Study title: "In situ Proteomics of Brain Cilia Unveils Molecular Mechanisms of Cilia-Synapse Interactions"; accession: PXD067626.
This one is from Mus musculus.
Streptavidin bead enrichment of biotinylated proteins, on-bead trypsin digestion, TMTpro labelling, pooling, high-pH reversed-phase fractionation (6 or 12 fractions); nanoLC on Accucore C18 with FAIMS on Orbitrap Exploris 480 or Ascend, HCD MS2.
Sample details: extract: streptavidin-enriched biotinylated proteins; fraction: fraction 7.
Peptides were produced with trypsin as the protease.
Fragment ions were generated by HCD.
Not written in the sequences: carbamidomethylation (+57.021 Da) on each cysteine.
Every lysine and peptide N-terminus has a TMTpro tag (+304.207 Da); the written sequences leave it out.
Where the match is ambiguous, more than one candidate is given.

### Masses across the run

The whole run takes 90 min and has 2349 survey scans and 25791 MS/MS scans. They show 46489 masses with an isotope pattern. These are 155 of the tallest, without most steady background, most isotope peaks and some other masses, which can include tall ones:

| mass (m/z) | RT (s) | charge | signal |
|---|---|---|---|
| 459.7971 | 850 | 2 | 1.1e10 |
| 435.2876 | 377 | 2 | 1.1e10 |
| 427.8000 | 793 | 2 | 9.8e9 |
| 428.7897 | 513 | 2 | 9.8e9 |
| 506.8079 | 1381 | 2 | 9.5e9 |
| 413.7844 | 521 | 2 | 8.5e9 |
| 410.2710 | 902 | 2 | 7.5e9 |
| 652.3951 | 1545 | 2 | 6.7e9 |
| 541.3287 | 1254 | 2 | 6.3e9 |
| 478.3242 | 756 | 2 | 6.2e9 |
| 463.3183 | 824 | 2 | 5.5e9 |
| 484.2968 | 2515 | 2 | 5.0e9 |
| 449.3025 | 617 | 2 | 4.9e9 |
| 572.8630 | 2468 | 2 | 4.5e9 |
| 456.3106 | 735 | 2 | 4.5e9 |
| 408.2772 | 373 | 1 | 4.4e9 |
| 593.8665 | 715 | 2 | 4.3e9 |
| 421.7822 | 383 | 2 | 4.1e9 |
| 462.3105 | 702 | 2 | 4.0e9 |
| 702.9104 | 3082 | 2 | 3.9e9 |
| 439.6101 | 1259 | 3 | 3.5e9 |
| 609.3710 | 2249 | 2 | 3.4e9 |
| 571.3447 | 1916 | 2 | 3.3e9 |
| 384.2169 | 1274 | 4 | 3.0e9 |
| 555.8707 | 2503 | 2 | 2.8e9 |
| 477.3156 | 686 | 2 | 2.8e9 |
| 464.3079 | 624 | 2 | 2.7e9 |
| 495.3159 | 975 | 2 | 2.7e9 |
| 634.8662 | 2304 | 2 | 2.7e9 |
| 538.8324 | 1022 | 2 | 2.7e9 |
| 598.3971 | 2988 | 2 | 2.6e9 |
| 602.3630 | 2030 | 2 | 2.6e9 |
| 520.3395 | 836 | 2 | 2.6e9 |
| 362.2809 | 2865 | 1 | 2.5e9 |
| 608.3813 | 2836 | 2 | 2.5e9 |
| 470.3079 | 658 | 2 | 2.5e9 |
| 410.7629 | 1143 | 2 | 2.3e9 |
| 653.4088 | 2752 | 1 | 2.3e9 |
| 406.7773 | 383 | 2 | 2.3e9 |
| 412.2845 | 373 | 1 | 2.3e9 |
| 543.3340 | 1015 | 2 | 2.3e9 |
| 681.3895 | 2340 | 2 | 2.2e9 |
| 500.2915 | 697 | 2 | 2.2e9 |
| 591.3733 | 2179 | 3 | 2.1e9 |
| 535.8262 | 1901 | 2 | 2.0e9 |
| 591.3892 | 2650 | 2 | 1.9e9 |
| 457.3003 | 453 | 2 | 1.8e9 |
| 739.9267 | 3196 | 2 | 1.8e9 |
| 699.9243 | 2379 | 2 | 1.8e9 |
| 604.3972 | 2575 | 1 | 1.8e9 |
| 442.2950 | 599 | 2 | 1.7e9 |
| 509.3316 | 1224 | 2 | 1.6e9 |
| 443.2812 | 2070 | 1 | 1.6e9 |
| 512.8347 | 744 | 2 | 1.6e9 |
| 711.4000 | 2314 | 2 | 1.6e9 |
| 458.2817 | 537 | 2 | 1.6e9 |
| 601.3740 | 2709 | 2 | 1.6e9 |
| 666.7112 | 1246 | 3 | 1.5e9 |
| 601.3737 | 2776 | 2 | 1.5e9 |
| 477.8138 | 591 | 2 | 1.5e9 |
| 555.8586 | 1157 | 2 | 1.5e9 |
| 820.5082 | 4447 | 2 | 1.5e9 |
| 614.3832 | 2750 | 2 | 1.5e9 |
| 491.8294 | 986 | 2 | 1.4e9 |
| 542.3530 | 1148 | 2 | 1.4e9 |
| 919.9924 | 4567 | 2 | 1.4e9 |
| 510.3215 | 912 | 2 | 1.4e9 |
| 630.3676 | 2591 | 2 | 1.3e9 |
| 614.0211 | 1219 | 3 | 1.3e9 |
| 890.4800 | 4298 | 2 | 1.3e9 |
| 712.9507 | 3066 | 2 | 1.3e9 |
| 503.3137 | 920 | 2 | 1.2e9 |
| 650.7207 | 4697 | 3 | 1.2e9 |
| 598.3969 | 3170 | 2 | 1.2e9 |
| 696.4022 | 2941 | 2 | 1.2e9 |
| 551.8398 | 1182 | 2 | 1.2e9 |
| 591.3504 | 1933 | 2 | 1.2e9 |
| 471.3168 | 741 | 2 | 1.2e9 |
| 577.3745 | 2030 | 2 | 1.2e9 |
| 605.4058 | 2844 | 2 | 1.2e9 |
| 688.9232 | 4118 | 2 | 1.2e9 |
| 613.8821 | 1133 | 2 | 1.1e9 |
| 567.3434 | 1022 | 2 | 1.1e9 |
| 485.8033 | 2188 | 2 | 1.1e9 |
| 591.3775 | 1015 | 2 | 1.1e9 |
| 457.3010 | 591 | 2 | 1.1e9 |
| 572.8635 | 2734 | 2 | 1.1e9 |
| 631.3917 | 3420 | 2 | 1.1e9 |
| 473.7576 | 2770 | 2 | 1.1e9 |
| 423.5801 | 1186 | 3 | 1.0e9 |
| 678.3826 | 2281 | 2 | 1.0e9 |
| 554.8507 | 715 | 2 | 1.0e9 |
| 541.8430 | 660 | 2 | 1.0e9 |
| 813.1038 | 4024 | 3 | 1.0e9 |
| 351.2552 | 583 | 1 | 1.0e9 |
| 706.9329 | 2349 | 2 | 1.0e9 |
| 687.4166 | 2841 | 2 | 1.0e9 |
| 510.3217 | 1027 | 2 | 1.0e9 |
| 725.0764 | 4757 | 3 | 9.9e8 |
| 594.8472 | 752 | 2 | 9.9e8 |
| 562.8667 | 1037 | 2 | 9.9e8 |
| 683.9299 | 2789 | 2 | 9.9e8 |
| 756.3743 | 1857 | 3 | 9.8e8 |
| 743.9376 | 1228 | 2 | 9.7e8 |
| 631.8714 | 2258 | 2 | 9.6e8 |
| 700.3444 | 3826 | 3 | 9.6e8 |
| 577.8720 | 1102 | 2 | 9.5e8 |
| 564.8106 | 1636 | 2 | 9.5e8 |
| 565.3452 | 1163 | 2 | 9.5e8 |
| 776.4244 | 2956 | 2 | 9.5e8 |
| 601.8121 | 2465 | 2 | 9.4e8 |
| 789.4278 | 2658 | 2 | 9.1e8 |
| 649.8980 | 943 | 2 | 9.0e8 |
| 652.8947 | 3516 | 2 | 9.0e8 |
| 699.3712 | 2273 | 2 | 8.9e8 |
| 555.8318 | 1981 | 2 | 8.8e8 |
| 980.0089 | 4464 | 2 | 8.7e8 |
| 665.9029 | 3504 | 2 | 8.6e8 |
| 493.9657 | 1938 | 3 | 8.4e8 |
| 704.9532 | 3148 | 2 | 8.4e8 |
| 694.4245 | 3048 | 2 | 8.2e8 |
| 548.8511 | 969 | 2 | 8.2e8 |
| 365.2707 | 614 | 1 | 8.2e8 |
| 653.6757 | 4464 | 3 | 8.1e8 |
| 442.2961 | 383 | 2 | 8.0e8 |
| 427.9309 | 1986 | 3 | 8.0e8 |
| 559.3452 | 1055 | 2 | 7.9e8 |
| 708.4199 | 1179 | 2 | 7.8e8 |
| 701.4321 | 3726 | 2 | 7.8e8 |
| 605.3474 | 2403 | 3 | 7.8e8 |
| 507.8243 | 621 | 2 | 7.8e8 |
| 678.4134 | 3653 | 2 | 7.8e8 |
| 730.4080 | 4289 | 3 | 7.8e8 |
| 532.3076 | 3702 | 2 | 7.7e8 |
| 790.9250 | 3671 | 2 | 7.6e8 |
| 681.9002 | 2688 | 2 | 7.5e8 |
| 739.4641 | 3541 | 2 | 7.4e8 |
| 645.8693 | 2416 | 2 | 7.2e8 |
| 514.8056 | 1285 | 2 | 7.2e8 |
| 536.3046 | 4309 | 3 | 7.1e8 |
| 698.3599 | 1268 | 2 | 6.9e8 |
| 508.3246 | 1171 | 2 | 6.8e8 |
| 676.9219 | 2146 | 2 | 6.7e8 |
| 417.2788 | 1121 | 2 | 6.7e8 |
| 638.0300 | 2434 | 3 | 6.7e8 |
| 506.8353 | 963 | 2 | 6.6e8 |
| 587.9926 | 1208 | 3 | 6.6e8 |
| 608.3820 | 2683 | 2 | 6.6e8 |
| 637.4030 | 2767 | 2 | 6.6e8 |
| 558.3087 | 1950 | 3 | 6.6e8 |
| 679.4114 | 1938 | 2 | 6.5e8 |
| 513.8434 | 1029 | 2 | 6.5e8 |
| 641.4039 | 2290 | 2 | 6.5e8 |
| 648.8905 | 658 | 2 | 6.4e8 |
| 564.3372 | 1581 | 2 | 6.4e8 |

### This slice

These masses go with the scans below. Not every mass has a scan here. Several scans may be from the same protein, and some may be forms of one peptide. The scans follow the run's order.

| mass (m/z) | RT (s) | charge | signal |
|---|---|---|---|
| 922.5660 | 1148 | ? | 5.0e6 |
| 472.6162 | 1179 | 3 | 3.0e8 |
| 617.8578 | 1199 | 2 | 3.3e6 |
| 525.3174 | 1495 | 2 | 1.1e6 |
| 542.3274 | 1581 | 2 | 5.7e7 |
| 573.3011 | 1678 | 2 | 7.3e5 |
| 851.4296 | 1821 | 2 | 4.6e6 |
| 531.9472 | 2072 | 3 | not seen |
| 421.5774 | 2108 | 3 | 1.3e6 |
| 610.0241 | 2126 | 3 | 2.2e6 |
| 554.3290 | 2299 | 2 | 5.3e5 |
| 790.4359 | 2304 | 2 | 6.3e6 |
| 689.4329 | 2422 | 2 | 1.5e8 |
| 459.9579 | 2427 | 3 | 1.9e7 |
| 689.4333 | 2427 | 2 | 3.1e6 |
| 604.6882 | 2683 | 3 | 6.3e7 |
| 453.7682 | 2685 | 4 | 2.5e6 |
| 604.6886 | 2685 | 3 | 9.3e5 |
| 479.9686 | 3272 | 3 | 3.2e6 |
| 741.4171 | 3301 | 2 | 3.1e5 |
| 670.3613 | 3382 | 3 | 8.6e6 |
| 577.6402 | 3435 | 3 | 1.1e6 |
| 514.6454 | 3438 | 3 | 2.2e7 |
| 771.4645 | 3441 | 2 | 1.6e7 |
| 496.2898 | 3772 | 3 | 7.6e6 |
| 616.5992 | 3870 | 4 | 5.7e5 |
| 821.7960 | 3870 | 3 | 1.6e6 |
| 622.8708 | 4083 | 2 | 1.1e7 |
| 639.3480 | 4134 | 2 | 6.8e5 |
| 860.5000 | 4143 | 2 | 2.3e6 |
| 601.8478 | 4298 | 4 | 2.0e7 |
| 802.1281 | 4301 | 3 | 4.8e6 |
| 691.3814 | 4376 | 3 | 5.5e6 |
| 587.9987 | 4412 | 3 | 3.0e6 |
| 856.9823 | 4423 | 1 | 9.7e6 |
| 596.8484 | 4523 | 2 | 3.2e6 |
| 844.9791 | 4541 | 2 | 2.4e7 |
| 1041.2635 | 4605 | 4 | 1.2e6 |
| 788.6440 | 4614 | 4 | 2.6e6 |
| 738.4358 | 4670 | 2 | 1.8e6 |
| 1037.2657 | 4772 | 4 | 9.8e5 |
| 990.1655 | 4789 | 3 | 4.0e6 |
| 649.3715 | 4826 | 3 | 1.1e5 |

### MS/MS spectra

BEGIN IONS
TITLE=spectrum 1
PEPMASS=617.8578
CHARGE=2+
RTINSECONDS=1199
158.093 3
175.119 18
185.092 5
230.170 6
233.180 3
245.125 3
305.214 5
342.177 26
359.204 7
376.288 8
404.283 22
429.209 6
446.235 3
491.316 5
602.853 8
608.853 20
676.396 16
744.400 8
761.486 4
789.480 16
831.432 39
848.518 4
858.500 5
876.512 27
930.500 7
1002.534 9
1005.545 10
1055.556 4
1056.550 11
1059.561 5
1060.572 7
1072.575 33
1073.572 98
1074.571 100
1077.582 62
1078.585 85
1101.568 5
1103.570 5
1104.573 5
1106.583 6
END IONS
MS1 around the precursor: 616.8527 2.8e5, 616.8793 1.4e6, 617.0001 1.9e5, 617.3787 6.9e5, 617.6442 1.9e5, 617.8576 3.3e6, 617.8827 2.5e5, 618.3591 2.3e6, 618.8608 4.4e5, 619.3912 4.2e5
Candidate: VSGAGLSPSR
Confidence in the match: high, 99%
Other contenders: -
Annotated peaks:
* 175.119 = y1
* 359.204 = y3
* 446.235 = y4
* 744.400 = y8
* 831.432 = y9
* 404.283 = b1
* 491.316 = b2
* 676.396 = b5
* 789.480 = b6
* 876.512 = b7
* 158.093 = y1-NH3
* 245.125 = y2-NH3
* 342.177 = y3-NH3
* 429.209 = y4-NH3
* 858.500 = b7-H2O
* 376.288 = a1
* 761.486 = a6
* 848.518 = a7
* 608.853 = p-H2O 2+
* 305.214 = whole tag

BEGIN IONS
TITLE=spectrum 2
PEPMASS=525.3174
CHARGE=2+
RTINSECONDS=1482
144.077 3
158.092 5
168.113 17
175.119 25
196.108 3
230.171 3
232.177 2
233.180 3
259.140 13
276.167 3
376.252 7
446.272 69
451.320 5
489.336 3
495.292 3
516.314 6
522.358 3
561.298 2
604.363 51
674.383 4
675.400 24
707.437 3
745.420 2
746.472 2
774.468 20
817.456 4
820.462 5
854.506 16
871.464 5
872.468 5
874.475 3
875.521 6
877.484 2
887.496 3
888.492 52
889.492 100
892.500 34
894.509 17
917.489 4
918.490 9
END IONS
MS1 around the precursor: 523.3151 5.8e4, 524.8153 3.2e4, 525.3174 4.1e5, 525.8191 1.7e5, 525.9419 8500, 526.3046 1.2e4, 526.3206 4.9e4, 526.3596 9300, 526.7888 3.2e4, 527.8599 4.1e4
Candidate: ALDAVTR
Confidence in the match: high, 99%
Other contenders: -
Annotated peaks:
* 175.119 = y1
* 276.167 = y2
* 446.272 = y4
* 561.298 = y5
* 674.383 = y6
* 376.252 = b1
* 489.336 = b2
* 604.363 = b3
* 675.400 = b4
* 774.468 = b5
* 875.521 = b6
* 158.092 = y1-NH3
* 259.140 = y2-NH3
* 746.472 = a5
* 516.314 = p-H2O 2+

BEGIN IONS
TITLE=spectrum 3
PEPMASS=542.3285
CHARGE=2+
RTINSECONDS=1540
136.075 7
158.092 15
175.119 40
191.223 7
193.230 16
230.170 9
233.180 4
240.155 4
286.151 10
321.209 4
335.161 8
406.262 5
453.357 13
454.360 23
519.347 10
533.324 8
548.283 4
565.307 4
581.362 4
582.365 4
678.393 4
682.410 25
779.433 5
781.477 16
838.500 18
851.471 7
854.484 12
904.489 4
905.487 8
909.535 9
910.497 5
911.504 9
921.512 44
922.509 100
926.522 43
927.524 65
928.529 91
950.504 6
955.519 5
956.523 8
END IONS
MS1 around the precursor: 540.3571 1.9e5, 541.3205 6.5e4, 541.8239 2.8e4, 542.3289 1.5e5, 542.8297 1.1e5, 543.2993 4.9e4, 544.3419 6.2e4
Candidate: TLYVGAR
Confidence in the match: high, 99%
Other contenders: -
Annotated peaks:
* 175.119 = y1
* 565.307 = y5
* 678.393 = y6
* 406.262 = b1
* 519.347 = b2
* 682.410 = b3
* 781.477 = b4
* 838.500 = b5
* 909.535 = b6
* 158.092 = y1-NH3
* 286.151 = y3-NH3
* 548.283 = y5-NH3
* 533.324 = p-H2O 2+
* 136.075 = Y immonium

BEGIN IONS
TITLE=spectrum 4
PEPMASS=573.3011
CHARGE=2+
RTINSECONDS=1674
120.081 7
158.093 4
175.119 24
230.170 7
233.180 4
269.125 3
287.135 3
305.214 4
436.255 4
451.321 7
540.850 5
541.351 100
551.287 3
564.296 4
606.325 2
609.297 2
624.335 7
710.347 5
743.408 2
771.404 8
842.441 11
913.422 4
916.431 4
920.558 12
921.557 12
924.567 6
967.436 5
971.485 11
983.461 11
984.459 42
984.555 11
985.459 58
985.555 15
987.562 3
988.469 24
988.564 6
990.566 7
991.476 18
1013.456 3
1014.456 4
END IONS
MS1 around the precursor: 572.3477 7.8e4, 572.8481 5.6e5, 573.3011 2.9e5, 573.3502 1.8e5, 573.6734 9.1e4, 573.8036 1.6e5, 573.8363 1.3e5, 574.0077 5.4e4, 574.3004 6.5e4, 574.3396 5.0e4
Candidate: MTSFAER
Confidence in the match: high, 99%
Other contenders: -
Annotated peaks:
* 175.119 = y1
* 609.297 = y5
* 710.347 = y6
* 436.255 = b1
* 624.335 = b3
* 771.404 = b4
* 842.441 = b5
* 971.485 = b6
* 158.093 = y1-NH3
* 287.135 = y2-NH3
* 606.325 = b3-H2O
* 743.408 = a4
* 564.296 = p-H2O 2+
* 120.081 = F immonium
* 305.214 = whole tag

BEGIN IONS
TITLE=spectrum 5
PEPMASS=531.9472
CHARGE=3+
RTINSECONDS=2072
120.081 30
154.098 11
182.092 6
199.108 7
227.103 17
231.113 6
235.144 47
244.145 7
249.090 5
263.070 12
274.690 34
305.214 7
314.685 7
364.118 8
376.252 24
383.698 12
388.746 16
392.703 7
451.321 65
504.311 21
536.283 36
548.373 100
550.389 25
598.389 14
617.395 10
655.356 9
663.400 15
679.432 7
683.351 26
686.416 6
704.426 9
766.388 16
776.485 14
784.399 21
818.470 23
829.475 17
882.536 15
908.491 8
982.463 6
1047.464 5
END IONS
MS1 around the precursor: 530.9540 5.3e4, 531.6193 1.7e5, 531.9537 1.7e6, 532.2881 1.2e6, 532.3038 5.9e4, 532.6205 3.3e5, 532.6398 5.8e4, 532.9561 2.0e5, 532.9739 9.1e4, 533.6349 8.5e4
Candidate: ACFTM(+15.99)DPK
Confidence in the match: high, 99%
Other contenders: -
Annotated peaks:
* 451.321 = y1
* 548.373 = y2
* 274.690 = y2 2+
* 663.400 = y3
* 376.252 = b1
* 536.283 = b2
* 683.351 = b3
* 784.399 = b4
* 766.388 = b4-H2O
* 982.463 = b6-CH4SO
* 655.356 = a3
* 249.090 = int TM(+15.99)
* 263.070 = int M(+15.99)D
* 364.118 = int TM(+15.99)D
* 120.081 = F immonium
* 305.214 = whole tag

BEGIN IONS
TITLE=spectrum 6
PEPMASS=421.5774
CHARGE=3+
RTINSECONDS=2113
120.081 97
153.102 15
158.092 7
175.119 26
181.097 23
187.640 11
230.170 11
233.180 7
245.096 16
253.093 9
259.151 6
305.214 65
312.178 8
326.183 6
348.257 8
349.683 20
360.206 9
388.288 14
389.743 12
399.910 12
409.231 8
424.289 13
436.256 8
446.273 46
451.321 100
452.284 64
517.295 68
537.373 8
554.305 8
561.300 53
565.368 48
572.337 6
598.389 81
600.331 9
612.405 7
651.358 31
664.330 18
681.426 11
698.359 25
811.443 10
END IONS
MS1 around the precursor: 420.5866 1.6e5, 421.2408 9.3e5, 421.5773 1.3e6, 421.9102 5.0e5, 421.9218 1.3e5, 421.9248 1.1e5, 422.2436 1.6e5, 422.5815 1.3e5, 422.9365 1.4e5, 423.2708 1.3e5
Candidate: FIHDTGLR
Confidence in the match: high, 99%
Other contenders: -
Annotated peaks:
* 175.119 = y1
* 446.273 = y4
* 561.300 = y5
* 698.359 = y6
* 349.683 = y6 2+
* 811.443 = y7
* 452.284 = b1
* 565.368 = b2
* 409.231 = b4 2+
* 158.092 = y1-NH3
* 424.289 = a1
* 537.373 = a2
* 253.093 = int HD
* 120.081 = F immonium
* 305.214 = whole tag

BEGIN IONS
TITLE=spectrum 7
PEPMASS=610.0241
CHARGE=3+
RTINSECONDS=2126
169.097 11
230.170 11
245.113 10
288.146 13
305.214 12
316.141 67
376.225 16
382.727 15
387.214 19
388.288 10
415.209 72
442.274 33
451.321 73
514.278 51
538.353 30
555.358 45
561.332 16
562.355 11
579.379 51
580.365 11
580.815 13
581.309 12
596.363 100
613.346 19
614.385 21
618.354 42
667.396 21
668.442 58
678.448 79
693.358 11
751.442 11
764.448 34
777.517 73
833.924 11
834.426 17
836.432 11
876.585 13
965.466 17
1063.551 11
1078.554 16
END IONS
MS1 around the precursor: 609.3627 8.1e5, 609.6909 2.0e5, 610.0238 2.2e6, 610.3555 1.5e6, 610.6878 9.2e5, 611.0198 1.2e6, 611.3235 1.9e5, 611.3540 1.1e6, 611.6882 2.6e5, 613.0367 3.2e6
Candidate: HLIPAANT(-18.01)GESK
Confidence in the match: medium, 80%
Other contenders: other - very low, 20%
Annotated peaks:
* 451.321 = y1
* 538.353 = y2
* 667.396 = y3
* 580.815 = y9 2+
* 442.274 = b1
* 555.358 = b2
* 668.442 = b3
* 305.214 = whole tag

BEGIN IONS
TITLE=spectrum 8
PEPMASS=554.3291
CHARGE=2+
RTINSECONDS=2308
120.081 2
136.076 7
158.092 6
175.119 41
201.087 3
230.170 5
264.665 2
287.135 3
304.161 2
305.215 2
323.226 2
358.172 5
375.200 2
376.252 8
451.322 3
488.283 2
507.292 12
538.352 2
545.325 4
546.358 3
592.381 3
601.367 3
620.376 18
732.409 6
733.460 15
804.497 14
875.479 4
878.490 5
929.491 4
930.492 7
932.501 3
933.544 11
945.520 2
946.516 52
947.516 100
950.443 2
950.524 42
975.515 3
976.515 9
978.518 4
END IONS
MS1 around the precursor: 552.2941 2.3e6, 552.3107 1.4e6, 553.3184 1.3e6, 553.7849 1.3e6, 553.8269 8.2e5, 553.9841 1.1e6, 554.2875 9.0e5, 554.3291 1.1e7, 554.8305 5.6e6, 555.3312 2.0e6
Candidate: AMILAER
Confidence in the match: high, 99%
Other contenders: -
Annotated peaks:
* 175.119 = y1
* 304.161 = y2
* 375.200 = y3
* 488.283 = y4
* 601.367 = y5
* 732.409 = y6
* 376.252 = b1
* 507.292 = b2
* 620.376 = b3
* 733.460 = b4
* 804.497 = b5
* 933.544 = b6
* 158.092 = y1-NH3
* 287.135 = y2-NH3
* 358.172 = y3-NH3
* 592.381 = a3
* 545.325 = p-H2O 2+
* 305.215 = whole tag

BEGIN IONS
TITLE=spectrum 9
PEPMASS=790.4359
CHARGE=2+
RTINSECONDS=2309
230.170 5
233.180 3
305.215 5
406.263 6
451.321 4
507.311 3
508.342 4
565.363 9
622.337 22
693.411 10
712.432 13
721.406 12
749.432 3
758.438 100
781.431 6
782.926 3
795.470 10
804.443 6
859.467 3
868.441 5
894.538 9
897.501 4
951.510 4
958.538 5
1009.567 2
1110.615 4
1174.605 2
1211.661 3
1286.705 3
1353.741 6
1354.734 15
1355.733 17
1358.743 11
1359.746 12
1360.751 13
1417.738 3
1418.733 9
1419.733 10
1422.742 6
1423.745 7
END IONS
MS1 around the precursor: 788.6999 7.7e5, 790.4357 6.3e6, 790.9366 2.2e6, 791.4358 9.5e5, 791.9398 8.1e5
Candidate: TTDVM(+15.99)FGGK
Confidence in the match: high, 99%
Other contenders: -
Annotated peaks:
* 451.321 = y1
* 508.342 = y2
* 565.363 = y3
* 712.432 = y4
* 859.467 = y5
* 958.538 = y6
* 1174.605 = y8
* 406.263 = b1
* 507.311 = b2
* 622.337 = b3
* 721.406 = b4
* 868.441 = b5
* 795.470 = y5-CH4SO
* 894.538 = y6-CH4SO
* 1009.567 = y7-CH4SO
* 1110.615 = y8-CH4SO
* 804.443 = b5-CH4SO
* 951.510 = b6-CH4SO
* 693.411 = a4
* 758.438 = p-CH4SO 2+
* 781.431 = p-H2O 2+
* 305.215 = whole tag

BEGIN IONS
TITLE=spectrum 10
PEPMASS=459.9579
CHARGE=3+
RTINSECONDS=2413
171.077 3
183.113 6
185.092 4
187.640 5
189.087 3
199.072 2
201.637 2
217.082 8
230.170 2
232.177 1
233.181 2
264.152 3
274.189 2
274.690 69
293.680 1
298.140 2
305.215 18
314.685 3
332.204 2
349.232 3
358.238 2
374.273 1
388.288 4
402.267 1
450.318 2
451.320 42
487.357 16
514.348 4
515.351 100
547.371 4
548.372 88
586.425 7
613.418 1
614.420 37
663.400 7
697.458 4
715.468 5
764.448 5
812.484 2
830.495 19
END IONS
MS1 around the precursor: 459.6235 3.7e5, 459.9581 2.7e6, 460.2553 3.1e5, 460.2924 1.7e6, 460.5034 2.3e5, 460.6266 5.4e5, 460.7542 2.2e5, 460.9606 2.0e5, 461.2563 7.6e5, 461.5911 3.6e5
Candidate: PLVTDPK
Confidence in the match: high, 99%
Other contenders: -
Annotated peaks:
* 451.320 = y1
* 548.372 = y2
* 274.690 = y2 2+
* 663.400 = y3
* 332.204 = y3 2+
* 764.448 = y4
* 402.267 = b1
* 515.351 = b2
* 614.420 = b3
* 715.468 = b4
* 830.495 = b5
* 697.458 = b4-H2O
* 812.484 = b5-H2O
* 374.273 = a1
* 487.357 = a2
* 586.425 = a3
* 189.087 = int TD-CO
* 199.072 = int TD-H2O
* 217.082 = int TD
* 305.215 = whole tag

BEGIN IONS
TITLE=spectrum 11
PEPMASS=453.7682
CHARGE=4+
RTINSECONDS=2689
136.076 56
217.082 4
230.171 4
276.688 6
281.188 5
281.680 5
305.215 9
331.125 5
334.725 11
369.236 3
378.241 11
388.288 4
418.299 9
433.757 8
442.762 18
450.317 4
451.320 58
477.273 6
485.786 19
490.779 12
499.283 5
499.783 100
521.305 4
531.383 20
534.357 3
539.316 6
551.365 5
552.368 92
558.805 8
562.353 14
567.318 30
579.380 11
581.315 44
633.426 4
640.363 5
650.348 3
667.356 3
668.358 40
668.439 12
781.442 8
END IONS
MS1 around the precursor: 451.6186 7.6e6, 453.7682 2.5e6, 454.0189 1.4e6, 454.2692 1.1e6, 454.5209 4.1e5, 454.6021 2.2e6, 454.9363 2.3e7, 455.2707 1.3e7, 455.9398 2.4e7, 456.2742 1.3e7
Candidate: LLHSENYVTK
Confidence in the match: high, 99%
Other contenders: -
Annotated peaks:
* 451.320 = y1
* 552.368 = y2
* 276.688 = y2 2+
* 418.299 = b1
* 531.383 = b2
* 668.439 = b3
* 334.725 = b3 2+
* 378.241 = b4 2+
* 442.762 = b5 2+
* 499.783 = b6 2+
* 581.315 = b7 2+
* 534.357 = y2-H2O
* 633.426 = y3-H2O
* 369.236 = b4-H2O 2+
* 433.757 = b5-H2O 2+
* 490.779 = b6-H2O 2+
* 217.082 = int SE
* 331.125 = int SEN
* 136.076 = Y immonium
* 305.215 = whole tag

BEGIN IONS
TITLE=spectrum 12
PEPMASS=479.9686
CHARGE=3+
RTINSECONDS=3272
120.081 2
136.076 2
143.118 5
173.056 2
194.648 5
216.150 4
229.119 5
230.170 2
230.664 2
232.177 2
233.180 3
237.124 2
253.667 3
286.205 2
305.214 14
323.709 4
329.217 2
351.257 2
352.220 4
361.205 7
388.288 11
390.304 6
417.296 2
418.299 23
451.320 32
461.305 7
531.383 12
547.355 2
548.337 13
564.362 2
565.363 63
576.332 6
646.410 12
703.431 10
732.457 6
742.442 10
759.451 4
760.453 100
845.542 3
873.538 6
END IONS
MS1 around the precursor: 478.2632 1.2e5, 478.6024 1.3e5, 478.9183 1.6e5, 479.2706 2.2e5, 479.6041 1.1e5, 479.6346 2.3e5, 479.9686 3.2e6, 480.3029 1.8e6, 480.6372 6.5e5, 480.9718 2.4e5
Candidate: ILDGGINK
Confidence in the match: high, 99%
Other contenders: -
Annotated peaks:
* 451.320 = y1
* 565.363 = y2
* 418.299 = b1
* 531.383 = b2
* 646.410 = b3
* 703.431 = b4
* 760.453 = b5
* 873.538 = b6
* 547.355 = y2-H2O
* 548.337 = y2-NH3
* 742.442 = b5-H2O
* 390.304 = a1
* 732.457 = a5
* 845.542 = a6
* 173.056 = int DG
* 229.119 = int LD
* 305.214 = whole tag

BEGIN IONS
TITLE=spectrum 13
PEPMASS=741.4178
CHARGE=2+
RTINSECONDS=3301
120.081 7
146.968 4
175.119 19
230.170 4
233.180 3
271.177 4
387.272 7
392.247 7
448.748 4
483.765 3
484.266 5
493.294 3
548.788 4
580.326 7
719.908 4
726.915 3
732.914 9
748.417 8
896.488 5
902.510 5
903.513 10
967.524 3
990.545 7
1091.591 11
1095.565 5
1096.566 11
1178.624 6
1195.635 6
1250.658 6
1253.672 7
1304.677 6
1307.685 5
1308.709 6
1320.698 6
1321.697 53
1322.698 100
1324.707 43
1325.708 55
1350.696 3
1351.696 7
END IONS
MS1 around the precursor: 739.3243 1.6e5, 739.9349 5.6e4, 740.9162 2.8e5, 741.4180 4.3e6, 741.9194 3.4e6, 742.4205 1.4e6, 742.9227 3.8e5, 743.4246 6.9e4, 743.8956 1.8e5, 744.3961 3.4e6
Candidate: STSPAFAEVLR
Confidence in the match: high, 99%
Other contenders: -
Annotated peaks:
* 175.119 = y1
* 387.272 = y3
* 902.510 = y8
* 392.247 = b1
* 493.294 = b2
* 580.326 = b3
* 748.417 = b5
* 1095.565 = b8
* 271.177 = y2-NH3
* 120.081 = F immonium

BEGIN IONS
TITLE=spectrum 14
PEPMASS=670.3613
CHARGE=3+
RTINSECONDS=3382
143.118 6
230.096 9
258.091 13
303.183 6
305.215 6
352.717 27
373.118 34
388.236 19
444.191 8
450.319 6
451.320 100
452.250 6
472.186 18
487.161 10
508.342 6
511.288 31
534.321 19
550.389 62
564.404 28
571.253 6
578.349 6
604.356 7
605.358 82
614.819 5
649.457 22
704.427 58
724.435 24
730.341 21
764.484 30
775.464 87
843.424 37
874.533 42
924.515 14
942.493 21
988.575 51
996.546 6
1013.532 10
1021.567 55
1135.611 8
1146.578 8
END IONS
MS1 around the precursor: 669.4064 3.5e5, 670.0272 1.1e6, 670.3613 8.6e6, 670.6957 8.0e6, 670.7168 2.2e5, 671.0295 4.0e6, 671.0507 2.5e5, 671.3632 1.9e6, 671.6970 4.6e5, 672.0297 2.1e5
Candidate: M(+15.99)YDLVAGSQCLK
Confidence in the match: high, 99%
Other contenders: -
Annotated peaks:
* 451.320 = y1
* 564.404 = y2
* 724.435 = y3
* 996.546 = y6
* 452.250 = b1
* 730.341 = b3
* 843.424 = b4
* 942.493 = b5
* 1013.532 = b6
* 305.215 = whole tag

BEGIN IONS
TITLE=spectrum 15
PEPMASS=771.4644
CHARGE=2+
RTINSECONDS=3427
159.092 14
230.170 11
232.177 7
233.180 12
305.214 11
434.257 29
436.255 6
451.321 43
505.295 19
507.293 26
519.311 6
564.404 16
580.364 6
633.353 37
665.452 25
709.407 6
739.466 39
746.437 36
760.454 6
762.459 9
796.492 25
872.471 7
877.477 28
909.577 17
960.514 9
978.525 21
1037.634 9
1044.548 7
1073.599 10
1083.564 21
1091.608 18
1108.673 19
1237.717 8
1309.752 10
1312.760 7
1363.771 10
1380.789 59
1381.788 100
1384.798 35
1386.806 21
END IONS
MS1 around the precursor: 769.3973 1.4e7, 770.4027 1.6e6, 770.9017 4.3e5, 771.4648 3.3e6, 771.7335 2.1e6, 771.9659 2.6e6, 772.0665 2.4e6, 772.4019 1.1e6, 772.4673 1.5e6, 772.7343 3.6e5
Candidate: EAQLMTLK
Confidence in the match: high, 99%
Other contenders: -
Annotated peaks:
* 451.321 = y1
* 564.404 = y2
* 665.452 = y3
* 796.492 = y4
* 909.577 = y5
* 1037.634 = y6
* 1108.673 = y7
* 434.257 = b1
* 505.295 = b2
* 633.353 = b3
* 746.437 = b4
* 877.477 = b5
* 978.525 = b6
* 1091.608 = b7
* 960.514 = b6-H2O
* 1073.599 = b7-H2O
* 762.459 = p-H2O 2+
* 305.214 = whole tag

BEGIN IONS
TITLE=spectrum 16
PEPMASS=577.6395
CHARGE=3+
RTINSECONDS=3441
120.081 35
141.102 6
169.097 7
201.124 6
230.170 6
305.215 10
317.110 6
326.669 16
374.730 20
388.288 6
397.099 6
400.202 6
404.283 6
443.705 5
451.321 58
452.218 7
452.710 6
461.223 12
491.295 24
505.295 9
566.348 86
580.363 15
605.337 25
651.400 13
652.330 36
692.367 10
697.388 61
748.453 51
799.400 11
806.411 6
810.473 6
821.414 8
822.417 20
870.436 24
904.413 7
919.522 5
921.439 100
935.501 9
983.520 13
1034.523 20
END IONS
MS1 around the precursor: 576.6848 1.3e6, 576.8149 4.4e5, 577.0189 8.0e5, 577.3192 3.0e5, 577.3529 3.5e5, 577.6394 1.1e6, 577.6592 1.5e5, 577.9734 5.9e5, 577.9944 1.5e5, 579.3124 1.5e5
Candidate: WNSNDLMDK
Confidence in the match: high, 99%
Other contenders: -
Annotated peaks:
* 451.321 = y1
* 566.348 = y2
* 697.388 = y3
* 810.473 = y4
* 491.295 = b1
* 605.337 = b2
* 692.367 = b3
* 806.411 = b4
* 921.439 = b5
* 1034.523 = b6
* 904.413 = b5-NH3
* 317.110 = int SND
* 305.215 = whole tag

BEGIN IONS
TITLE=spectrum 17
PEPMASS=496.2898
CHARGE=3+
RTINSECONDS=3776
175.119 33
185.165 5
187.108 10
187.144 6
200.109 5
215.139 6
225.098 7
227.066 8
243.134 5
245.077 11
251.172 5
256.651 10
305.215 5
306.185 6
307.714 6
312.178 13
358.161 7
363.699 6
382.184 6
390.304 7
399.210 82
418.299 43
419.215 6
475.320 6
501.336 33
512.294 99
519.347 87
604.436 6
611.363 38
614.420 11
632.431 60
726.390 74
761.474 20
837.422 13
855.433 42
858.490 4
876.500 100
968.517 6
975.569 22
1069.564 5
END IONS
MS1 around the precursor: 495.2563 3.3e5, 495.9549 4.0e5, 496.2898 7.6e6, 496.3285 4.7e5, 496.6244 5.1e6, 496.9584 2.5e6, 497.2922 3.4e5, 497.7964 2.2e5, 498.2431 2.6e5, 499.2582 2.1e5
Candidate: ITLEDVISHR
Confidence in the match: high, 99%
Other contenders: -
Annotated peaks:
* 175.119 = y1
* 312.178 = y2
* 399.210 = y3
* 200.109 = y3 2+
* 512.294 = y4
* 256.651 = y4 2+
* 611.363 = y5
* 306.185 = y5 2+
* 726.390 = y6
* 363.699 = y6 2+
* 855.433 = y7
* 968.517 = y8
* 1069.564 = y9
* 418.299 = b1
* 519.347 = b2
* 632.431 = b3
* 761.474 = b4
* 876.500 = b5
* 975.569 = b6
* 382.184 = y3-NH3
* 837.422 = y7-H2O
* 419.215 = y7-H2O 2+
* 501.336 = b2-H2O
* 614.420 = b3-H2O
* 858.490 = b5-H2O
* 390.304 = a1
* 604.436 = a3
* 187.144 = int TL-CO
* 215.139 = int TL
* 225.098 = int SH
* 227.066 = int ED-H2O
* 243.134 = int LE
* 245.077 = int ED
* 358.161 = int LED
* 305.215 = whole tag

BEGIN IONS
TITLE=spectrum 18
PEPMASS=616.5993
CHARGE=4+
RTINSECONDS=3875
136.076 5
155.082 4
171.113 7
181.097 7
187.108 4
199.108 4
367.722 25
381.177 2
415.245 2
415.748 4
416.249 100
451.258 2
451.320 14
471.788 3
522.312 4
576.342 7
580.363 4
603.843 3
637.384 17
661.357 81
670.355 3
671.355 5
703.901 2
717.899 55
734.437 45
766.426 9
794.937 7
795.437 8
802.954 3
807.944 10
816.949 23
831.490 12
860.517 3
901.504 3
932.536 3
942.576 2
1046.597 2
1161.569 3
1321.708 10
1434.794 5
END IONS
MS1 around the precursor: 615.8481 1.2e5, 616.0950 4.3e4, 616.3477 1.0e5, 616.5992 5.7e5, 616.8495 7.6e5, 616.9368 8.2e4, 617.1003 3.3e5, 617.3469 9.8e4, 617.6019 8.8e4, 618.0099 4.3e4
Candidate: RDPGVITYDLPTPPGEK
Confidence in the match: high, 99%
Other contenders: -
Annotated peaks:
* 451.320 = y1
* 580.363 = y2
* 637.384 = y3
* 734.437 = y4
* 367.722 = y4 2+
* 831.490 = y5
* 416.249 = y5 2+
* 932.536 = y6
* 576.342 = b2
* 415.245 = b5 2+
* 942.576 = b6
* 471.788 = b6 2+
* 522.312 = b7 2+
* 603.843 = b8 2+
* 1321.708 = b9
* 661.357 = b9 2+
* 1434.794 = b10
* 717.899 = b10 2+
* 766.426 = b11 2+
* 816.949 = b12 2+
* 807.944 = b12-H2O 2+
* 155.082 = int PG
* 171.113 = int PT-CO
* 181.097 = int PT-H2O
* 199.108 = int PT
* 381.177 = int PPGE
* 136.076 = Y immonium

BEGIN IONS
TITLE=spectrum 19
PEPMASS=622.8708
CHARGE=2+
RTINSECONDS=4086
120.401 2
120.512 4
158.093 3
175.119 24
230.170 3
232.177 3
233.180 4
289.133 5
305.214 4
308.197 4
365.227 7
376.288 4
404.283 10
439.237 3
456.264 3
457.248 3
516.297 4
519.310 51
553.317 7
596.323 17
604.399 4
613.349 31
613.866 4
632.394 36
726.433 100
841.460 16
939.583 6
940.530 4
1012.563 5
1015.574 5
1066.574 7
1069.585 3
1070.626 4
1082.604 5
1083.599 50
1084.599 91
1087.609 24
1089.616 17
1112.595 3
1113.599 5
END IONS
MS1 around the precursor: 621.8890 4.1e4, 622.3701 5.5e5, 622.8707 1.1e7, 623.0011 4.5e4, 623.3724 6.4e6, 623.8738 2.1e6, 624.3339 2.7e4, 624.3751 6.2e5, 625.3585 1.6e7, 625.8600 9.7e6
Candidate: VDIPPLMR
Confidence in the match: high, 99%
Other contenders: -
Annotated peaks:
* 175.119 = y1
* 516.297 = y4
* 613.349 = y5
* 726.433 = y6
* 841.460 = y7
* 404.283 = b1
* 519.310 = b2
* 632.394 = b3
* 939.583 = b6
* 1070.626 = b7
* 158.093 = y1-NH3
* 289.133 = y2-NH3
* 596.323 = y5-NH3
* 376.288 = a1
* 604.399 = a3
* 613.866 = p-H2O 2+
* 308.197 = int IPP
* 439.237 = int PPLM
* 305.214 = whole tag

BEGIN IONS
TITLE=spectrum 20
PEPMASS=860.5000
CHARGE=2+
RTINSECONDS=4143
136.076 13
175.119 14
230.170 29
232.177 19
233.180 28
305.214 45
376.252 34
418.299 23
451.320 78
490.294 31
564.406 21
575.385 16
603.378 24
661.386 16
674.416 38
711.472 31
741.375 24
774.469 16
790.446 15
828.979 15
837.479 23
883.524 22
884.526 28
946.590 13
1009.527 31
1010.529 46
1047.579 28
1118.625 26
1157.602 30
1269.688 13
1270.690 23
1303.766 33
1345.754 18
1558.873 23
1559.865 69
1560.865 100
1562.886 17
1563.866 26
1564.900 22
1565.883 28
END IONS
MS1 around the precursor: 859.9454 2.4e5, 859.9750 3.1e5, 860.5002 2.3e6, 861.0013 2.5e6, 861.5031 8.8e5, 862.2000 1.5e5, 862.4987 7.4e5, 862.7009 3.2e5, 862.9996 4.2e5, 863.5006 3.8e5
Candidate: ANLAYGDFIK
Confidence in the match: high, 99%
Other contenders: -
Annotated peaks:
* 451.320 = y1
* 564.406 = y2
* 711.472 = y3
* 883.524 = y5
* 376.252 = b1
* 490.294 = b2
* 603.378 = b3
* 674.416 = b4
* 837.479 = b5
* 1009.527 = b7
* 1269.688 = b9
* 575.385 = a3
* 136.076 = Y immonium
* 305.214 = whole tag

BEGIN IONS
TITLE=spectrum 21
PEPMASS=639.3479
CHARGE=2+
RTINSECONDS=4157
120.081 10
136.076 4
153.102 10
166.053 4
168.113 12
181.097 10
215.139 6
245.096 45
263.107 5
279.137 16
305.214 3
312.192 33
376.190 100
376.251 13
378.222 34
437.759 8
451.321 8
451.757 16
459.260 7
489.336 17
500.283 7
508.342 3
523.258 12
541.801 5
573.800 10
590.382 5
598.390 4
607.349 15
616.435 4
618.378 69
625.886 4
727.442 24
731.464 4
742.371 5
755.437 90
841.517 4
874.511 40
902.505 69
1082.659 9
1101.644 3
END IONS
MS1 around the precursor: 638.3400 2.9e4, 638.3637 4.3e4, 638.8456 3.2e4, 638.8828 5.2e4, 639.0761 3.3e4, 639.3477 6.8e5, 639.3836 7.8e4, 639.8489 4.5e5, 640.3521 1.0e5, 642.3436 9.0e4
Candidate: ALEHFPM(+15.99)L
Confidence in the match: high, 99%
Other contenders: -
Annotated peaks:
* 279.137 = y2
* 376.190 = y3
* 523.258 = y4
* 376.251 = b1
* 489.336 = b2
* 618.378 = b3
* 755.437 = b4
* 378.222 = b4 2+
* 902.505 = b5
* 451.757 = b5 2+
* 500.283 = b6 2+
* 573.800 = b7 2+
* 215.139 = y2-CH4SO
* 312.192 = y3-CH4SO
* 459.260 = y4-CH4SO
* 590.382 = a3
* 727.442 = a4
* 874.511 = a5
* 607.349 = p-CH4SO 2+
* 245.096 = int PM(+15.99)
* 120.081 = F immonium
* 305.214 = whole tag

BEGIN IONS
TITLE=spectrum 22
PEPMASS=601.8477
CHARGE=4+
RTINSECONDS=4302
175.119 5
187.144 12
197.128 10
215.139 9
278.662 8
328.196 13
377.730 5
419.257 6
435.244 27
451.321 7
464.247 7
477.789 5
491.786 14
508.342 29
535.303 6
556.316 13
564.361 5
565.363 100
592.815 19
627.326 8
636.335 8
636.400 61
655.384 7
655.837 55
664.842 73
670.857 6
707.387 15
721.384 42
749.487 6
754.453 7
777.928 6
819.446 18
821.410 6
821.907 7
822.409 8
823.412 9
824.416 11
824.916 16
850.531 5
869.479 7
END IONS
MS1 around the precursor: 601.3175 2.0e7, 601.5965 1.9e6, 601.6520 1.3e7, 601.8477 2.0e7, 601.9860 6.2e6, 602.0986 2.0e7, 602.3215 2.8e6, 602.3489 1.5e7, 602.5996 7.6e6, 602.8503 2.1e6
Candidate: NHVVDISDSGLITIAGGK
Confidence in the match: high, 99%
Other contenders: -
Annotated peaks:
* 451.321 = y1
* 508.342 = y2
* 565.363 = y3
* 636.400 = y4
* 749.487 = y5
* 850.531 = y6
* 419.257 = b1
* 556.316 = b2
* 278.662 = b2 2+
* 655.384 = b3
* 328.196 = b3 2+
* 754.453 = b4
* 377.730 = b4 2+
* 869.479 = b5
* 435.244 = b5 2+
* 491.786 = b6 2+
* 535.303 = b7 2+
* 592.815 = b8 2+
* 636.335 = b9 2+
* 664.842 = b10 2+
* 721.384 = b11 2+
* 777.928 = b12 2+
* 627.326 = b9-H2O 2+
* 655.837 = b10-H2O 2+
* 819.446 = b13-H2O 2+
* 187.144 = int IT-CO
* 197.128 = int IT-H2O
* 215.139 = int IT

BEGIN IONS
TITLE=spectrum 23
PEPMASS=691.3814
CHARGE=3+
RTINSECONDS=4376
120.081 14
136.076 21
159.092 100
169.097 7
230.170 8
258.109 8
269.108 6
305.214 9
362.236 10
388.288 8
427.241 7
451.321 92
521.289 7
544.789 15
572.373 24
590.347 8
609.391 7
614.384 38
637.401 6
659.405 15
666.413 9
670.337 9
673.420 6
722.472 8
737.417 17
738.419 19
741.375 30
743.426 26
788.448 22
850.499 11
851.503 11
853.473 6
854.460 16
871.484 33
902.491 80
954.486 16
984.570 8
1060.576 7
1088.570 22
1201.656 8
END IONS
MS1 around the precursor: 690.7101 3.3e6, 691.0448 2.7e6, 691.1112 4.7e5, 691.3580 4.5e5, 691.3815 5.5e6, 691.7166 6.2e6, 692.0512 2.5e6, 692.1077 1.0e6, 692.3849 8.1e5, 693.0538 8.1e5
Candidate: GPLSENWIQEYK
Confidence in the match: high, 99%
Other contenders: -
Annotated peaks:
* 451.321 = y1
* 614.384 = y2
* 743.426 = y3
* 871.484 = y4
* 984.570 = y5
* 362.236 = b1
* 572.373 = b3
* 659.405 = b4
* 788.448 = b5
* 902.491 = b6
* 1088.570 = b7
* 1201.656 = b8
* 853.473 = y4-H2O
* 854.460 = y4-NH3
* 427.241 = y4-H2O 2+
* 1060.576 = a7
* 258.109 = int QE
* 136.076 = Y immonium
* 159.092 = W immonium
* 305.214 = whole tag

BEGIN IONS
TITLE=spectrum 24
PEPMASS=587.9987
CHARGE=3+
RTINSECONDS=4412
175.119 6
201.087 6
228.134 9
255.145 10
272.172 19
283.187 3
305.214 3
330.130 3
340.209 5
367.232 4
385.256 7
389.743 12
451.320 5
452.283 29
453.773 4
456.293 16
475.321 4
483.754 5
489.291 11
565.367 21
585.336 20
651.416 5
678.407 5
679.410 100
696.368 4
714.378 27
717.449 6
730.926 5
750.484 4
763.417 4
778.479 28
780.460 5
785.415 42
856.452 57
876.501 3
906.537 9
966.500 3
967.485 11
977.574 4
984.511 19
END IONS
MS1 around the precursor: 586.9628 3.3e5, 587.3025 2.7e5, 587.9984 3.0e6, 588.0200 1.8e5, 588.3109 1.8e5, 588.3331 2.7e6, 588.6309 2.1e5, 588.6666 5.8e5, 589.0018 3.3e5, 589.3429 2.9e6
Candidate: FLNVQAAEEALPR
Confidence in the match: high, 99%
Other contenders: -
Annotated peaks:
* 175.119 = y1
* 272.172 = y2
* 385.256 = y3
* 456.293 = y4
* 585.336 = y5
* 714.378 = y6
* 785.415 = y7
* 856.452 = y8
* 984.511 = y9
* 452.283 = b1
* 565.367 = b2
* 679.410 = b3
* 778.479 = b4
* 906.537 = b5
* 977.574 = b6
* 255.145 = y2-NH3
* 696.368 = y6-H2O
* 966.500 = y9-H2O
* 967.485 = y9-NH3
* 483.754 = y9-H2O 2+
* 651.416 = a3
* 750.484 = a4
* 201.087 = int AE
* 228.134 = int LN
* 330.130 = int AEE
* 305.214 = whole tag

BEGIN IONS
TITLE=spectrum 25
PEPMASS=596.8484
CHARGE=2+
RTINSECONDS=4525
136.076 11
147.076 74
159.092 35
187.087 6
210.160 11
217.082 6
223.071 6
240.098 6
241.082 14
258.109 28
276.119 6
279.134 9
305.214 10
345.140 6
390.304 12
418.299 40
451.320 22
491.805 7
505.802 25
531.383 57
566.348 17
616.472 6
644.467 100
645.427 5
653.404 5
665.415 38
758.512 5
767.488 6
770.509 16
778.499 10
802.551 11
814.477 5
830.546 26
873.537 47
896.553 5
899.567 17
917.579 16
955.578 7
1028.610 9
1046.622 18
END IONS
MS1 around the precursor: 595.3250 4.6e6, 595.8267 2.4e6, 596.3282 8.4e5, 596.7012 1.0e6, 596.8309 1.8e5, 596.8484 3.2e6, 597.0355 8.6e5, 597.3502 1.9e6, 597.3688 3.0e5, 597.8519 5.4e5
Candidate: IILWSEQ
Confidence in the match: high, 99%
Other contenders: -
Annotated peaks:
* 147.076 = y1
* 276.119 = y2
* 418.299 = b1
* 531.383 = b2
* 644.467 = b3
* 830.546 = b4
* 917.579 = b5
* 1046.622 = b6
* 258.109 = y2-H2O
* 345.140 = y3-H2O
* 899.567 = b5-H2O
* 1028.610 = b6-H2O
* 390.304 = a1
* 616.472 = a3
* 802.551 = a4
* 217.082 = int SE
* 159.092 = W immonium
* 305.214 = whole tag

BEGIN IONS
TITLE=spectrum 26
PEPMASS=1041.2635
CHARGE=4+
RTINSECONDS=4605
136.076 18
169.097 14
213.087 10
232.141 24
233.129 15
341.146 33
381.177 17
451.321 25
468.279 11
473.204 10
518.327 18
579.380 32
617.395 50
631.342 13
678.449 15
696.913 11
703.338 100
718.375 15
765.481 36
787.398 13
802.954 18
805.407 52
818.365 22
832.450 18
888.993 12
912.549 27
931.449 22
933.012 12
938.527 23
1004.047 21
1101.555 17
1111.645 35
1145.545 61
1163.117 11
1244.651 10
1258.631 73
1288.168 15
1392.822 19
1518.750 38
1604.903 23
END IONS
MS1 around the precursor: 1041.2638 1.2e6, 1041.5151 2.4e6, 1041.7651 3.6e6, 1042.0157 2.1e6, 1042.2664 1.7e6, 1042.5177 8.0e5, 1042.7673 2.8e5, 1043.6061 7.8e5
Candidate: NVVPICQPSAGVHIVMPGYYSPENM(+15.99)GLLDPATSDGR
Confidence in the match: medium, 80%
Other contenders: NVVPICQPSAGVHIVM(+15.99)PGYYSPENMGLLDPATSDGR - very low, 10%
The site of the modification is ambiguous.
Annotated peaks for the leading candidate:
* 232.141 = y2
* 703.338 = y7
* 818.365 = y8
* 931.449 = y9
* 1101.555 = y11
* 518.327 = b2
* 617.395 = b3
* 832.450 = b13 2+
* 888.993 = b14 2+
* 938.527 = b15 2+
* 1004.047 = b16 2+
* 341.146 = int PEN
* 136.076 = Y immonium

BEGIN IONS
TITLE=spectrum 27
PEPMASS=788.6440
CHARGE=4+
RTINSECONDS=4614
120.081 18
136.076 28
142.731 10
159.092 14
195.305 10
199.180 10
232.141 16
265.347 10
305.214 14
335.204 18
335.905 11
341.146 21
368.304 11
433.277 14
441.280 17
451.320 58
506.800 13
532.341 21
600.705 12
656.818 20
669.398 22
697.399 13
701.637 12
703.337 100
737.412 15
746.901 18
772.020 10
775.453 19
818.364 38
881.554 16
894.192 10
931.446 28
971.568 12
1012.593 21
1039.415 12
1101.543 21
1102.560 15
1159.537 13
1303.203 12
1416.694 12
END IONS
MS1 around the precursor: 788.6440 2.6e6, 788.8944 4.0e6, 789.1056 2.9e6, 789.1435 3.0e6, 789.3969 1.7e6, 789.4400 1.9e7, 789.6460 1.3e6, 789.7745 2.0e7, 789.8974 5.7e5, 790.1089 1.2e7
Candidate: AGVHIVMPGYYSPENMGLLDPATSDGR
Confidence in the match: fairly high, 90%
Other contenders: -
Annotated peaks:
* 232.141 = y2
* 703.337 = y7
* 818.364 = y8
* 931.446 = y9
* 1101.543 = y11
* 433.277 = b2
* 532.341 = b3
* 669.398 = b4
* 335.204 = b4 2+
* 881.554 = b6
* 441.280 = b6 2+
* 1012.593 = b7
* 506.800 = b7 2+
* 746.901 = b11 2+
* 341.146 = int PEN
* 136.076 = Y immonium
* 305.214 = whole tag

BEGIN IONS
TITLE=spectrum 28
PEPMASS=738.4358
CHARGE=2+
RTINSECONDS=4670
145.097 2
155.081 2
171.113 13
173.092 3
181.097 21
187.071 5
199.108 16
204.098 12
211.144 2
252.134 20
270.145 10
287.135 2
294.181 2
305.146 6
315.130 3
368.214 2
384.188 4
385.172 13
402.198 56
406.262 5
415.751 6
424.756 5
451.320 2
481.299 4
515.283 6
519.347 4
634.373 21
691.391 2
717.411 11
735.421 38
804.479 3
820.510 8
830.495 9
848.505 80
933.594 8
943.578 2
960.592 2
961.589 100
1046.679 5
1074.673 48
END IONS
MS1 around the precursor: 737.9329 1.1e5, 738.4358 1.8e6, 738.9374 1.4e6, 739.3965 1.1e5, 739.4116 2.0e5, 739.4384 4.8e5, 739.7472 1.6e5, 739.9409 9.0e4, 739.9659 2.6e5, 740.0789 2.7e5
Candidate: TLDTLLLPTAN
Confidence in the match: high, 99%
Other contenders: -
Annotated peaks:
* 204.098 = y2
* 305.146 = y3
* 402.198 = y4
* 515.283 = y5
* 406.262 = b1
* 519.347 = b2
* 634.373 = b3
* 735.421 = b4
* 848.505 = b5
* 961.589 = b6
* 1074.673 = b7
* 187.071 = y2-NH3
* 287.135 = y3-H2O
* 384.188 = y4-H2O
* 385.172 = y4-NH3
* 717.411 = b4-H2O
* 830.495 = b5-H2O
* 943.578 = b6-H2O
* 820.510 = a5
* 933.594 = a6
* 1046.679 = a7
* 145.097 = int TA-CO
* 155.081 = int TA-H2O
* 171.113 = int PT-CO
* 173.092 = int TA
* 181.097 = int PT-H2O
* 199.108 = int PT
* 211.144 = int LP
* 252.134 = int PTA-H2O
* 270.145 = int PTA

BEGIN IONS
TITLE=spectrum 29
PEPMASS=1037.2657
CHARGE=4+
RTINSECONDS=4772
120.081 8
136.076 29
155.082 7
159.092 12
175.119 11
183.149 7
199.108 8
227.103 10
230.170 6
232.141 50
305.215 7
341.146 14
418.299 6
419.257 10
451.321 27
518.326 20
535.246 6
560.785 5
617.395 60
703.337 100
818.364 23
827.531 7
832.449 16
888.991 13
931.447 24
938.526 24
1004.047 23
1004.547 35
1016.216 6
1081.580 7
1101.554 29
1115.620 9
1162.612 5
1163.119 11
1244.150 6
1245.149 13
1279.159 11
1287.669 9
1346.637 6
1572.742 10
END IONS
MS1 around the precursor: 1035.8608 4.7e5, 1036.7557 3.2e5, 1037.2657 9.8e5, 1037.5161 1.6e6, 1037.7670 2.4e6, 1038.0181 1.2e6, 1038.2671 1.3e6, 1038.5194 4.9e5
Against scan 27, this peptide measures about 994.49 Da heavier. Shared peaks include scan 27's y2, y7, y8, y9 and y11. Shifted by that mass, divided by the ion's charge: scan 27's b4 2+ to 832.449 (b13 2+ here), b6 2+ to 938.526 (b15 2+ here), b7 2+ to 1004.047 (b16 2+ here), b11 2+ to 1244.150 (b20 2+ here).
Candidate: NVVPICQPSAGVHIVMPGYYSPENMGLLDPATSDGR
Confidence in the match: high, 99%
Other contenders: -
Annotated peaks:
* 175.119 = y1
* 232.141 = y2
* 535.246 = y5
* 703.337 = y7
* 818.364 = y8
* 931.447 = y9
* 1101.554 = y11
* 1346.637 = y13
* 1572.742 = y15
* 419.257 = b1
* 518.326 = b2
* 617.395 = b3
* 827.531 = b5
* 1115.620 = b7
* 832.449 = b13 2+
* 888.991 = b14 2+
* 938.526 = b15 2+
* 1004.047 = b16 2+
* 1162.612 = b19 2+
* 1244.150 = b20 2+
* 1287.669 = b21 2+
* 1279.159 = b21-NH3 2+
* 155.082 = int PG
* 199.108 = int PE-CO
* 227.103 = int PE
* 341.146 = int PEN
* 136.076 = Y immonium
* 305.215 = whole tag
* 1004.547 = b16 2+ isotope
* 1163.119 = b19 2+ isotope

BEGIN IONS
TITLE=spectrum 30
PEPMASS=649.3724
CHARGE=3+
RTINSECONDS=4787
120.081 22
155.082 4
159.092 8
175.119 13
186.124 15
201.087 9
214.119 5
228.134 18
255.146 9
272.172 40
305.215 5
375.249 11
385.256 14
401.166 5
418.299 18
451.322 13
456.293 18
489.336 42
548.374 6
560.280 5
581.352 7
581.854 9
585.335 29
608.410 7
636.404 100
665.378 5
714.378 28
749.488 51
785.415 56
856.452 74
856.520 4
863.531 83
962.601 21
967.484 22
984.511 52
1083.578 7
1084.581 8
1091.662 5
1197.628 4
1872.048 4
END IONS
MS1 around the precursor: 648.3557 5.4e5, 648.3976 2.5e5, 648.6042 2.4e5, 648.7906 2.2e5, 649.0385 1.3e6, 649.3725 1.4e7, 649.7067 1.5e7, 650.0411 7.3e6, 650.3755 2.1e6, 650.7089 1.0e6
Compared with scan 24, the neutral mass is about 184.12 Da heavier. Recurring here: scan 24's y2, y3, y4, y5, y6, y7, y8 and y9. Shifted by that mass: scan 24's b1 to 636.404 (b3 here), b2 to 749.488 (b4 here), b3 to 863.531 (b5 here), b4 to 962.601 (b6 here).
Candidate: LAFLNVQAAEEALPR
Confidence in the match: high, 99%
Other contenders: -
Annotated peaks:
* 175.119 = y1
* 272.172 = y2
* 385.256 = y3
* 456.293 = y4
* 585.335 = y5
* 714.378 = y6
* 785.415 = y7
* 856.452 = y8
* 984.511 = y9
* 1083.578 = y10
* 1197.628 = y11
* 418.299 = b1
* 489.336 = b2
* 636.404 = b3
* 749.488 = b4
* 863.531 = b5
* 962.601 = b6
* 255.146 = y2-NH3
* 967.484 = y9-NH3
* 608.410 = a3
* 186.124 = int NV-CO
* 201.087 = int AE
* 214.119 = int NV
* 228.134 = int LN
* 401.166 = int AAEE
* 120.081 = F immonium
* 305.215 = whole tag
* 1084.581 = y10 isotope

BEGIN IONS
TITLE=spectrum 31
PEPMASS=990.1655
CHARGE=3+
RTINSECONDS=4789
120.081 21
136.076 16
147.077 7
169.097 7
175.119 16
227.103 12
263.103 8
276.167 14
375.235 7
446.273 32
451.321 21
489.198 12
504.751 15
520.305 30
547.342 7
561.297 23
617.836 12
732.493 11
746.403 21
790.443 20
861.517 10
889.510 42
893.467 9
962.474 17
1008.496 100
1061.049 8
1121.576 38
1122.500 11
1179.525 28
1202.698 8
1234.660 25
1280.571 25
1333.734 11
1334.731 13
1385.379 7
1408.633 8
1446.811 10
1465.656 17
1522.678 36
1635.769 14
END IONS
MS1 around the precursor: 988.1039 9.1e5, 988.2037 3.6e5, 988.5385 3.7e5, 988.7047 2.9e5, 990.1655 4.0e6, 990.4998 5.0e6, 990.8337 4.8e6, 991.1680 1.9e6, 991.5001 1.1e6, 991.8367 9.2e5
Compared with scan 2, the neutral mass is about 1918.85 Da heavier. Shared peaks include that scan's y1, y2, y4 and y5.
Candidate: NTPEFDILVIGGGATGCGCALDAVTR
Confidence in the match: high, 99%
Other contenders: -
Annotated peaks:
* 175.119 = y1
* 276.167 = y2
* 375.235 = y3
* 446.273 = y4
* 561.297 = y5
* 962.474 = y9
* 1122.500 = y10
* 1179.525 = y11
* 1280.571 = y12
* 1408.633 = y14
* 1465.656 = y15
* 1522.678 = y16
* 1635.769 = y17
* 520.305 = b2
* 746.403 = b4
* 893.467 = b5
* 1008.496 = b6
* 1121.576 = b7
* 1234.660 = b8
* 1333.734 = b9
* 1446.811 = b10
* 227.103 = int PE
* 263.103 = int FD
* 489.198 = int PEFD
* 120.081 = F immonium
* 1334.731 = b9 isotope

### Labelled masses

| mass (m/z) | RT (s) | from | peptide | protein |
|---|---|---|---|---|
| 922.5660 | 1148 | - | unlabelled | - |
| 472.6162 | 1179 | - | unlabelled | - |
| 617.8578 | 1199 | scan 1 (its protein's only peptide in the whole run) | VSGAGLSPSR | Tnks1bp1 (rests on one peptide) |
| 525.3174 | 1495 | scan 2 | ALDAVTR | Gpd2 |
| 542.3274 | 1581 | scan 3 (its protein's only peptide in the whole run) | TLYVGAR | Sema4a (or a close relative) (rests on one peptide) |
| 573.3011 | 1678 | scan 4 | MTSFAER | Camsap1 (or a close relative) |
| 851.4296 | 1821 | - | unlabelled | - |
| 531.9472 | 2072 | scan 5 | ACFTM(+15.99)DPK | Vars1 |
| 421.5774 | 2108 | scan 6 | FIHDTGLR | Pitpnm2 |
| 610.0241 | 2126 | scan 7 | HLIPAANT(-18.01)GESK (uncertain) | Ywhae, if the peptide is right |
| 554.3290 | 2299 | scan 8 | AMILAER | Mrps34 |
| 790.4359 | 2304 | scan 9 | TTDVM(+15.99)FGGK | Ahcyl1 |
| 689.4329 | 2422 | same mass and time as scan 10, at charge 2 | PLVTDPK | Gpd2 |
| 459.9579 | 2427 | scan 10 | PLVTDPK | Gpd2 |
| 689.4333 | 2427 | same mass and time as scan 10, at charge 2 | PLVTDPK | Gpd2 |
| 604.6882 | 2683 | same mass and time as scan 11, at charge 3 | LLHSENYVTK | Cab39 |
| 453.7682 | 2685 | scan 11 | LLHSENYVTK | Cab39 |
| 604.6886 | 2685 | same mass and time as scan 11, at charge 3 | LLHSENYVTK | Cab39 |
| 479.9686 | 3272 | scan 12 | ILDGGINK | Tbck |
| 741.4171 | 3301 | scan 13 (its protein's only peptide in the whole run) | STSPAFAEVLR | Gtpbp8 (rests on one peptide) |
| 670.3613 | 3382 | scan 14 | M(+15.99)YDLVAGSQCLK | Gpd2 |
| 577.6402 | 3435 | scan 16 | WNSNDLMDK | Pitpnm2 |
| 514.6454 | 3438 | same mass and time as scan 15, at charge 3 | EAQLMTLK | Gpd2 |
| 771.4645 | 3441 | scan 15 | EAQLMTLK | Gpd2 |
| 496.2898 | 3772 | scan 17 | ITLEDVISHR | Iqgap2 |
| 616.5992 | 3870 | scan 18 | RDPGVITYDLPTPPGEK | Vars1 |
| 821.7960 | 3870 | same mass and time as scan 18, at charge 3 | RDPGVITYDLPTPPGEK | Vars1 |
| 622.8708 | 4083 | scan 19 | VDIPPLMR | Tbck |
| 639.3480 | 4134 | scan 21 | ALEHFPM(+15.99)L | Gpd2 |
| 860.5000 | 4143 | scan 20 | ANLAYGDFIK | Pitpnm2 |
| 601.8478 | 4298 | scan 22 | NHVVDISDSGLITIAGGK | Gpd2 |
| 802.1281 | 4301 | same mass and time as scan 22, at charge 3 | NHVVDISDSGLITIAGGK | Gpd2 |
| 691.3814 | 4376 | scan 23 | GPLSENWIQEYK | Pitpnm2 |
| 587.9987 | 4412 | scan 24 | FLNVQAAEEALPR | Gpd2 |
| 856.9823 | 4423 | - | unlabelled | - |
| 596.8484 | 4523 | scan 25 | IILWSEQ | Cab39 |
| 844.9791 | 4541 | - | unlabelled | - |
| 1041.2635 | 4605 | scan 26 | NVVPICQPSAGVHIVMPGYYSPENM(+15.99)GLLDPATSDGR (site uncertain) | Gpd2 |
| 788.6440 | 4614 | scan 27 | AGVHIVMPGYYSPENMGLLDPATSDGR | Gpd2 |
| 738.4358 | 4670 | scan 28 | TLDTLLLPTAN | Iqgap2 |
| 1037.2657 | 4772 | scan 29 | NVVPICQPSAGVHIVMPGYYSPENMGLLDPATSDGR | Gpd2 |
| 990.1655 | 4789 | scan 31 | NTPEFDILVIGGGATGCGCALDAVTR | Gpd2 |
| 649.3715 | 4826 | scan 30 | LAFLNVQAAEEALPR | Gpd2 |

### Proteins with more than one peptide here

- Scans 2, 10, 14, 15, 21, 22, 24, 26, 27, 29, 30 and 31: 11 peptides of Glycerol-3-phosphate dehydrogenase, mitochondrial (Gpd2, Q64521). These scans cover residues 58-91, 179-190, 200-207, 304-339, 403-409, 419-436 and 558-572 of its 727 residues.
- Scans 5 and 18: 2 peptides of Valine--tRNA ligase (Vars1, Q9Z1Q9). These scans cover residues 272-288 and 442-449 of its 1263 residues.
- Scans 6, 16, 20 and 23: 4 peptides of Membrane-associated phosphatidylinositol transfer protein 2 (Pitpnm2, Q6ZPQ6). These scans cover residues 170-181, 210-217, 363-371 and 532-541 of its 1335 residues.
- Scans 11 and 25: 2 peptides of Calcium-binding protein 39 (Cab39, Q06138). These scans cover residues 159-165 and 217-226 of its 341 residues.
- Scans 12 and 19: 2 peptides of TBC domain-containing protein kinase-like protein (Tbck, Q8BM85). These scans cover residues 465-472 and 872-879 of its 893 residues.
- Scans 17 and 28: 2 peptides of Ras GTPase-activating-like protein IQGAP2 (Iqgap2, Q3UQ44). These scans cover residues 472-482 and 840-849 of its 1575 residues.